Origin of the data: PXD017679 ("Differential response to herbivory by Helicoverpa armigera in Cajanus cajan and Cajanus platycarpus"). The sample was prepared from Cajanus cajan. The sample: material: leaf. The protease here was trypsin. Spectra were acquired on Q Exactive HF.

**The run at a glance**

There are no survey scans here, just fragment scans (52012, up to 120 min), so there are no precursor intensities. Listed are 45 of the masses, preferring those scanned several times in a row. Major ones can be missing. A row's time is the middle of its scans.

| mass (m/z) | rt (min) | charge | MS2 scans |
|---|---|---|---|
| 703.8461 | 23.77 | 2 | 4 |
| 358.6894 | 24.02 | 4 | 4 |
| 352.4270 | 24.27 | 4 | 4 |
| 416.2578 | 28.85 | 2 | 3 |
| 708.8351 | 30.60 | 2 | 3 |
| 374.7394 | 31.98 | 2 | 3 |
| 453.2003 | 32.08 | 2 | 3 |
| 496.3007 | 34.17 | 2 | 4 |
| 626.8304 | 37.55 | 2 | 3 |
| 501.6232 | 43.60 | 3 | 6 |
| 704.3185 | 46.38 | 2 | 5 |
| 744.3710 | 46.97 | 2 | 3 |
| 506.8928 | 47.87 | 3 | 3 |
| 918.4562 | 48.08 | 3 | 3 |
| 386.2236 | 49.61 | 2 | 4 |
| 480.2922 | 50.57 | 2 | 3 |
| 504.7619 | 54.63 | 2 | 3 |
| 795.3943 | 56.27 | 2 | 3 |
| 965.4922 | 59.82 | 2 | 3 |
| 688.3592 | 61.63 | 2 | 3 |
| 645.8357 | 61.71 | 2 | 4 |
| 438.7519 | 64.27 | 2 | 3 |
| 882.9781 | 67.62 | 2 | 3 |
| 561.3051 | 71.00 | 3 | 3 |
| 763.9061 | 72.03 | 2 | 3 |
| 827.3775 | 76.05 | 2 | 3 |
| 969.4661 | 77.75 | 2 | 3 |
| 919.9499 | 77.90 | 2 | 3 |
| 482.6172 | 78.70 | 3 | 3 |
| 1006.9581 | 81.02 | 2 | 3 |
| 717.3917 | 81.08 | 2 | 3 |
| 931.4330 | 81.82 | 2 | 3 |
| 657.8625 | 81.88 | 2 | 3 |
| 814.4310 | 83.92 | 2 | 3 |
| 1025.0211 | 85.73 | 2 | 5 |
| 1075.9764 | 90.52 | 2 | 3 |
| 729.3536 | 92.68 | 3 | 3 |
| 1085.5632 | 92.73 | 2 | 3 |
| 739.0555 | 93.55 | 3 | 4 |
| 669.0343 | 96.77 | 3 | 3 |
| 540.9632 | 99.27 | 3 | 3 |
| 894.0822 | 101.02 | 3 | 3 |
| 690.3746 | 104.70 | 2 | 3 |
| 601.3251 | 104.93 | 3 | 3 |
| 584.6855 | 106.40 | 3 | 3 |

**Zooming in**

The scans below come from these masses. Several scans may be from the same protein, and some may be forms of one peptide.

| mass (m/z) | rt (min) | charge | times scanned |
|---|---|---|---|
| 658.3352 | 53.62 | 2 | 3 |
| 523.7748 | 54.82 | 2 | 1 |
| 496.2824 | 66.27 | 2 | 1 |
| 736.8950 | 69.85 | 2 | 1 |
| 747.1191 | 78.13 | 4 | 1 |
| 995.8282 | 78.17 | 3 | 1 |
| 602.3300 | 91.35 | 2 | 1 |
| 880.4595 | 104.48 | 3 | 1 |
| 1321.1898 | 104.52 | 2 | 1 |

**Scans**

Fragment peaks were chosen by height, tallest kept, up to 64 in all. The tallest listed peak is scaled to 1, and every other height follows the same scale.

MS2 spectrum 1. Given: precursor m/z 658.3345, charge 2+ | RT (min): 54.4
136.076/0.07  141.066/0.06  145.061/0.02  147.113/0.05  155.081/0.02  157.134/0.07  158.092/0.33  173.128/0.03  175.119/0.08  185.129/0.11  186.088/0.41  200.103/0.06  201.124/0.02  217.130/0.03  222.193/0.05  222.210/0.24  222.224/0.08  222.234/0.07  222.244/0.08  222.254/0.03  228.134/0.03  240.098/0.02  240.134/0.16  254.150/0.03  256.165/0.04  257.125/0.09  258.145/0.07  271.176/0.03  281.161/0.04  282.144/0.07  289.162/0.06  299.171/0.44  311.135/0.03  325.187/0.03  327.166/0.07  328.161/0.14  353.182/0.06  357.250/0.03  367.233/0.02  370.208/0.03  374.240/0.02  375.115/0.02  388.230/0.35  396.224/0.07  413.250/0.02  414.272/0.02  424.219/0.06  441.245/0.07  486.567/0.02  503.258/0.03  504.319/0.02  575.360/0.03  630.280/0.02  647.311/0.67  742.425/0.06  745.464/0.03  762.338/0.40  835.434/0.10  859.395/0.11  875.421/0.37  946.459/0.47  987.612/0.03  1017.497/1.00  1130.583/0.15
Fragment assignments:
* 1017.50 = y11
* 647.31 = y7
* 946.46 = y10
* 299.17 = b3
* 186.09 = b2
* 762.34 = y8
* 875.42 = y9
* 388.23 = y4
* 158.09 = a2
* 1130.58 = y12
* 185.13 = int. AI
* 175.12 = y1
* 157.13 = int. AI-CO
* 282.14 = b3-NH3
* 441.25 = b5
* 424.22 = b5-NH3
* 289.16 = y3
* 353.18 = b4-NH3
* 256.17 = int. AIA
* 281.16 = b3-H2O
* 370.21 = b4
* 271.18 = a3
* 503.26 = y5
* 375.12 = int. DGSD
* 145.06 = int. GS
* 630.28 = y7-NH3
* 413.25 = a5
Proposed peptide: NAIAALDGSDVGGR
Confidence in the match: confident
Protein: RRM domain-containing protein (KK1_011284, A0A151TY51)

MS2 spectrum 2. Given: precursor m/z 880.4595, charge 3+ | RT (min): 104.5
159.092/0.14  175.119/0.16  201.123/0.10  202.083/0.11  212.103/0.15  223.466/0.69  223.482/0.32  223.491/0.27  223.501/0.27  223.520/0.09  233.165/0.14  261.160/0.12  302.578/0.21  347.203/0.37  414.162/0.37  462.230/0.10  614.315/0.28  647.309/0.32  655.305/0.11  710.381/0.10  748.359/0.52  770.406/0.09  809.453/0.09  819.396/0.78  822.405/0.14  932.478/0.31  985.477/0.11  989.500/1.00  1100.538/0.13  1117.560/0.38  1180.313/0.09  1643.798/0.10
Fragment assignments:
* 989.50 = y10
* 819.40 = y8
* 748.36 = y7
* 1117.56 = y11
* 347.20 = y3
* 414.16 = int. PNSD
* 647.31 = y6
* 932.48 = y9
* 614.32 = b6
* 175.12 = y1
* 212.10 = int. PN
* 822.41 = y16^2+
* 1100.54 = y11-NH3
* 655.31 = int. PNSDLQ
* 202.08 = b2
* 462.23 = y4
* 1643.80 = y16
Proposed peptide: NSGIELILGVPNSDLQGLATNADTAR
Confidence in the match: probable
Protein: glucan endo-1,3-beta-D-glucosidase (KK1_043025, A0A151R0A6)

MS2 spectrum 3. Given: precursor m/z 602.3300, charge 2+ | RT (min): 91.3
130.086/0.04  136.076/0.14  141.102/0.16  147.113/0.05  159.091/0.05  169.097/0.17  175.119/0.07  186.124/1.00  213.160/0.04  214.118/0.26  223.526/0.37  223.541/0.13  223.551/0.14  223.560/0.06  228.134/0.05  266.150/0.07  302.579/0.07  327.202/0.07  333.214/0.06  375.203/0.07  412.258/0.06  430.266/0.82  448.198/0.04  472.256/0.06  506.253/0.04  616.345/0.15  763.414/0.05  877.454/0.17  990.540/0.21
Fragment assignments:
* 186.12 = a2
* 430.27 = y4
* 214.12 = b2
* 990.54 = y8
* 877.45 = y7
* 616.35 = y5
* 327.20 = b3
* 375.20 = int. LNF
* 412.26 = y4-H2O
* 333.21 = y3
* 159.09 = imm(W)
* 228.13 = int. LN
* 763.41 = y6
* 147.11 = y1
* 130.09 = y1-NH3
* 448.20 = int. NFW
* 213.16 = int. VL
Proposed peptide: NVLNFWPSVK
Confidence in the match: confident
Protein: glucan endo-1,3-beta-D-glucosidase (KK1_043025, A0A151R0A6)

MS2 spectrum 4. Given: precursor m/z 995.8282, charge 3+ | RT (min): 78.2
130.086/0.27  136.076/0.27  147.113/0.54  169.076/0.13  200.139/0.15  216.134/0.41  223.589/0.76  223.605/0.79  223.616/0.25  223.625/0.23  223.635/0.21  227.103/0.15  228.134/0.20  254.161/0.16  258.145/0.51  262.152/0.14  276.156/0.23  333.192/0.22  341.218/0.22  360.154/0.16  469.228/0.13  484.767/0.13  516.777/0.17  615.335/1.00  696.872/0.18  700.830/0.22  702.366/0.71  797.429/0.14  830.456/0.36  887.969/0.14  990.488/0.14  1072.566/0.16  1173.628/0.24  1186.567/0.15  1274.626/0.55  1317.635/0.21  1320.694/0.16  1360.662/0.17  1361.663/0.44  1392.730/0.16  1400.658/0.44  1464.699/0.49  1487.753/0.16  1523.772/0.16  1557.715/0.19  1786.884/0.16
Fragment assignments:
* 615.34 = y5
* 702.37 = y6
* 147.11 = y1
* 258.15 = y2-H2O
* 830.46 = y7
* 130.09 = y1-NH3
* 136.08 = imm(Y)
* 1173.63 = b10
* 276.16 = y2
* 254.16 = b2
* 1072.57 = y9
* 1320.69 = b11
* 469.23 = int. PEIE
Proposed peptide: RPSKPTETYIFAMFDENQKSPEIEK
Confidence in the match: probable
Protein: glucan endo-1,3-beta-D-glucosidase (KK1_043025, A0A151R0A6)

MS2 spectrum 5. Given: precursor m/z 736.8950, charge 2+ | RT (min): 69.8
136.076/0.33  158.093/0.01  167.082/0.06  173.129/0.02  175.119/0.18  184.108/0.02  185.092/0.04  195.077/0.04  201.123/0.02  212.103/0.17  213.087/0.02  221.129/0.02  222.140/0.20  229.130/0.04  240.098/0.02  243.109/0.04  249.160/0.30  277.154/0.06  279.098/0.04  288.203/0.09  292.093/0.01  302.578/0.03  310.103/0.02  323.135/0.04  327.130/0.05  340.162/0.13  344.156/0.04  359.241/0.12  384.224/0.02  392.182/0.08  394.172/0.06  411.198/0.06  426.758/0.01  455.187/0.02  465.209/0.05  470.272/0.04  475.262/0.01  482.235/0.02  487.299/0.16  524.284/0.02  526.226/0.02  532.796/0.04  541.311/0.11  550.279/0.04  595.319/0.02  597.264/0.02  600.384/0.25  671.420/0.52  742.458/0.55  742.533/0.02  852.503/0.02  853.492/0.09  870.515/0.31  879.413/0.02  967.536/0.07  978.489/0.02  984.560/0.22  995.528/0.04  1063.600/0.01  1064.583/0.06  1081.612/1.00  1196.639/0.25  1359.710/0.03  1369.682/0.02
Fragment assignments:
* 1081.61 = y10
* 742.46 = y7
* 671.42 = y6
* 136.08 = imm(Y)
* 870.52 = y8
* 249.16 = a2
* 1196.64 = y11
* 600.38 = y5
* 984.56 = y9
* 175.12 = y1
* 212.10 = int. PN
* 487.30 = y4
* 340.16 = int. PNQ
* 359.24 = y3
* 541.31 = y10^2+
* 853.49 = y8-NH3
* 288.20 = y2
* 392.18 = b3
* 967.54 = y9-NH3
* 277.15 = b2
* 1064.58 = y10-NH3
* 411.20 = int. PNQA
* 327.13 = int. DPN
* 532.80 = y10-NH3^2+
* 243.11 = int. NQ
* 185.09 = int. DP-CO
* 470.27 = y4-NH3
* 279.10 = int. YD
* 1359.71 = y12
* 482.24 = int. PNQAA
* 184.11 = int. PN-CO
* 455.19 = int. DPNQ
* 384.22 = int. QAAL
* 213.09 = int. DP
* 595.32 = int. PNQAAL
* 158.09 = y1-NH3
Proposed peptide: LYDPNQAALQALR
Confidence in the match: confident
Protein: glucan endo-1,3-beta-D-glucosidase (KK1_043025, A0A151R0A6)

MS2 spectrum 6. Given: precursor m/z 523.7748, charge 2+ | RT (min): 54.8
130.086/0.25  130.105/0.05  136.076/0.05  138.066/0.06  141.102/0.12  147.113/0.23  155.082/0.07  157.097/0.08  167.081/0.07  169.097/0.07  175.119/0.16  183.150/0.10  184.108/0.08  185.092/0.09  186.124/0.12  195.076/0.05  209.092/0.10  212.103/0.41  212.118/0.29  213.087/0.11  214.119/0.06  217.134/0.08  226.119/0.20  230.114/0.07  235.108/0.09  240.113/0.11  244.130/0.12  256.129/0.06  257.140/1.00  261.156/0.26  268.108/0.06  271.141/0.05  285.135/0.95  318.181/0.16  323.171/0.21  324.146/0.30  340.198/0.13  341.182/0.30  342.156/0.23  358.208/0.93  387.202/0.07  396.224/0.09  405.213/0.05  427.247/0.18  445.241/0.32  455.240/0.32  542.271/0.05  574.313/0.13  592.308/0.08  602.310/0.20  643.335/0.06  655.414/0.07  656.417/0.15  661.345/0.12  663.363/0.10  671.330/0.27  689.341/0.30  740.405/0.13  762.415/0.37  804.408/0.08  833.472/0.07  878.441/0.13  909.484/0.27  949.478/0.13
Fragment assignments:
* 257.14 = a2
* 285.14 = b2
* 358.21 = y3
* 212.10 = int. PN
* 762.42 = y7
* 445.24 = y4
* 455.24 = b4
* 689.34 = b6
* 341.18 = y3-NH3
* 324.15 = b3-H2O
* 909.48 = y8
* 671.33 = b6-H2O
* 261.16 = y2
* 130.09 = y1-NH3
* 147.11 = y1
* 342.16 = b3
* 602.31 = b5
* 427.25 = a4
* 318.18 = int. FGL
* 340.20 = y3-H2O
* 574.31 = a5
* 661.35 = a6
* 244.13 = y2-NH3
* 235.11 = int. FS
* 185.09 = int. SP
* 592.31 = y5
* 184.11 = int. PN-CO
* 157.10 = int. SP-CO
* 167.08 = int. SP-H2O
* 214.12 = y4-H2O^2+
* 405.21 = int. GLFS
Proposed peptide: HFGLFSPNK
Confidence in the match: confident
Protein: glucan endo-1,3-beta-D-glucosidase (KK1_043025, A0A151R0A6)

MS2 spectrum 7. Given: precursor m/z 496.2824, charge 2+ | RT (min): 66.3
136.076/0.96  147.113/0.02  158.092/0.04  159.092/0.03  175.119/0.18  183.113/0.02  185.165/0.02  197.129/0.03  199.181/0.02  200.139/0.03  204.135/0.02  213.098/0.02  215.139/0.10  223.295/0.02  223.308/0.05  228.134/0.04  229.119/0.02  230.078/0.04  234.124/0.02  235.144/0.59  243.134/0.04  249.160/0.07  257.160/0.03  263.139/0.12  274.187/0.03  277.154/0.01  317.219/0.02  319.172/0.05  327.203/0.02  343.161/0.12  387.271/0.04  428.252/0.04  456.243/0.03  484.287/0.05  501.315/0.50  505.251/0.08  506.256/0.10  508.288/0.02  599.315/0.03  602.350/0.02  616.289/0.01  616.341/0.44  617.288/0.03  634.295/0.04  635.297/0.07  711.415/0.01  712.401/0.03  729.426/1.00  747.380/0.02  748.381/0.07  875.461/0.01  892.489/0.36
Fragment assignments:
* 729.43 = y6
* 136.08 = imm(Y)
* 235.14 = a2
* 501.32 = y4
* 616.34 = y5
* 892.49 = y7
* 175.12 = y1
* 263.14 = b2
* 343.16 = int. LDN
* 249.16 = int. YL-CO
* 484.29 = y4-NH3
* 228.13 = int. NL
* 387.27 = y3
* 158.09 = y1-NH3
* 230.08 = int. DN
* 599.32 = y5-NH3
* 274.19 = y2
* 257.16 = y2-NH3
* 456.24 = int. LDNL
* 712.40 = y6-NH3
* 200.14 = int. NL-CO
* 327.20 = int. NLV
* 229.12 = int. LD
* 875.46 = y7-NH3
* 711.42 = y6-H2O
* 277.15 = int. YL
Proposed peptide: VYLDNLVR
Confidence in the match: confident
Protein: glucan endo-1,3-beta-D-glucosidase (KK1_043025, A0A151R0A6)
Likely interfering peptide: ELLEWGSR (2+, m/z 495.26): b2 243.13, y3 319.17, y4 505.25, y5 634.30, y6 747.38

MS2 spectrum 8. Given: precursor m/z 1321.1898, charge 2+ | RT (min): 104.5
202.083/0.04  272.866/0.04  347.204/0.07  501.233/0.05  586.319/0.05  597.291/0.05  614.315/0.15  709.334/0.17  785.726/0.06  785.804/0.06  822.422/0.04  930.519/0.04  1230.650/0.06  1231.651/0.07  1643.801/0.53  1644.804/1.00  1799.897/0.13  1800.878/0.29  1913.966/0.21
Fragment assignments:
* 1644.80 = y16 M+1
* 1643.80 = y16
* 614.32 = b6
* 1799.90 = y18
* 347.20 = y3
* 1231.65 = y12 M+1
* 1230.65 = y12
* 501.23 = b5
* 586.32 = a6
* 597.29 = b6-NH3
* 202.08 = b2
Proposed peptide: NSGIELILGVPNSDLQGLATNADTAR picked at isotope +2
Confidence in the match: probable
Protein: glucan endo-1,3-beta-D-glucosidase (KK1_043025, A0A151R0A6)

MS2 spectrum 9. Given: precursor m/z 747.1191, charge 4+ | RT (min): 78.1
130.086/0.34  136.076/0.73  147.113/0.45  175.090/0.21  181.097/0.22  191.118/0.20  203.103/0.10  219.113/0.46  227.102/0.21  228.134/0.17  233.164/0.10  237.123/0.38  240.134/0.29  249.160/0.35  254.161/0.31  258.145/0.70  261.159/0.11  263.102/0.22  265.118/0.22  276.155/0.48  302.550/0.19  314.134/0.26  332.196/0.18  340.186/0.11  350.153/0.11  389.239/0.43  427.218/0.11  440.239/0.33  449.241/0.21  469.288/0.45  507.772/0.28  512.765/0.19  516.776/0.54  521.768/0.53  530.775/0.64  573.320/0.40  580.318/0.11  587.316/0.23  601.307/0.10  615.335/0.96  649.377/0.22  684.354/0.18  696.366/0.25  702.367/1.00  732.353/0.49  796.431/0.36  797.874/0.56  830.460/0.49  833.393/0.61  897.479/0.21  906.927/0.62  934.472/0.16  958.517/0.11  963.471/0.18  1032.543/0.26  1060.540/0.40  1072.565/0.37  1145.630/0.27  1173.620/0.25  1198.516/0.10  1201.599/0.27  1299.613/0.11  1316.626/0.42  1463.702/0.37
The same neutral mass as scan 4, in a different charge state and at about the same time. The peaks in common include scan 4's b2, b10, y1, y2, y5, y6, y7 and y9.
Fragment assignments:
* 702.37 = y6
* 615.34 = y5
* 136.08 = imm(Y)
* 258.15 = y2-H2O
* 530.78 = b9^2+
* 906.93 = y15^2+
* 833.39 = y14^2+
* 797.87 = y13^2+
* 521.77 = b9-H2O^2+
* 830.46 = y7
* 732.35 = y12^2+
* 276.16 = y2
* 219.11 = int. FA
* 469.29 = b4
* 147.11 = y1
* 389.24 = y3
* 1316.63 = y11
* 1060.54 = b9
* 237.12 = int. TY-CO
* 1072.57 = y9
* 1463.70 = y12
* 796.43 = b7
* 130.09 = y1-NH3
* 440.24 = b8-H2O^2+
* 254.16 = b2
* 1201.60 = y10
* 1145.63 = a10
* 314.13 = int. SPE
* 1032.54 = a9
* 1173.62 = b10
* 696.37 = b12^2+
* 587.32 = b10^2+
* 649.38 = b6-H2O
* 265.12 = int. TY
* 263.10 = int. FD
* 227.10 = int. PE
* 449.24 = b8^2+
* 897.48 = b8
* 191.12 = int. FA-CO
* 963.47 = y16^2+
* 332.20 = int. IFA
* 684.35 = y6-H2O
* 427.22 = int. SPEI
* 340.19 = int. PEI
* 350.15 = int. FAM
* 958.52 = y8
* 261.16 = int. IF
* 1299.61 = y11-NH3
* 601.31 = y10^2+
* 233.16 = int. IF-CO
Proposed peptide: RPSKPTETYIFAMFDENQKSPEIEK
Confidence in the match: confident
Protein: glucan endo-1,3-beta-D-glucosidase (KK1_043025, A0A151R0A6)

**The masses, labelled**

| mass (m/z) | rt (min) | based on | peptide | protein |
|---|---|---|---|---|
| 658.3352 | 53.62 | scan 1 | NAIAALDGSDVGGR | RRM domain-containing protein (A0A151TY51) |
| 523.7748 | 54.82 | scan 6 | HFGLFSPNK | glucan endo-1,3-beta-D-glucosidase (A0A151R0A6) |
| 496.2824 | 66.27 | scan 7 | VYLDNLVR | glucan endo-1,3-beta-D-glucosidase (A0A151R0A6) |
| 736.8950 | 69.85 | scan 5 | LYDPNQAALQALR | glucan endo-1,3-beta-D-glucosidase (A0A151R0A6) |
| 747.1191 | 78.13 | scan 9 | RPSKPTETYIFAMFDENQKSPEIEK | glucan endo-1,3-beta-D-glucosidase (A0A151R0A6) |
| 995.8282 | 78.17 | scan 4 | RPSKPTETYIFAMFDENQKSPEIEK | glucan endo-1,3-beta-D-glucosidase (A0A151R0A6) |
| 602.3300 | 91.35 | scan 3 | NVLNFWPSVK | glucan endo-1,3-beta-D-glucosidase (A0A151R0A6) |
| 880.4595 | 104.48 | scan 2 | NSGIELILGVPNSDLQGLATNADTAR | glucan endo-1,3-beta-D-glucosidase (A0A151R0A6) |
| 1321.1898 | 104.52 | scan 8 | NSGIELILGVPNSDLQGLATNADTAR picked at isotope +2 | glucan endo-1,3-beta-D-glucosidase (A0A151R0A6) |

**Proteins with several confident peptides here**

- Scans 2, 3, 4, 5, 6, 7, 8 and 9: 6 peptides of glucan endo-1,3-beta-D-glucosidase (KK1_043025, A0A151R0A6). These scans cover residues 26-64, 70-79, 251-258 and 267-300 of its 331 residues.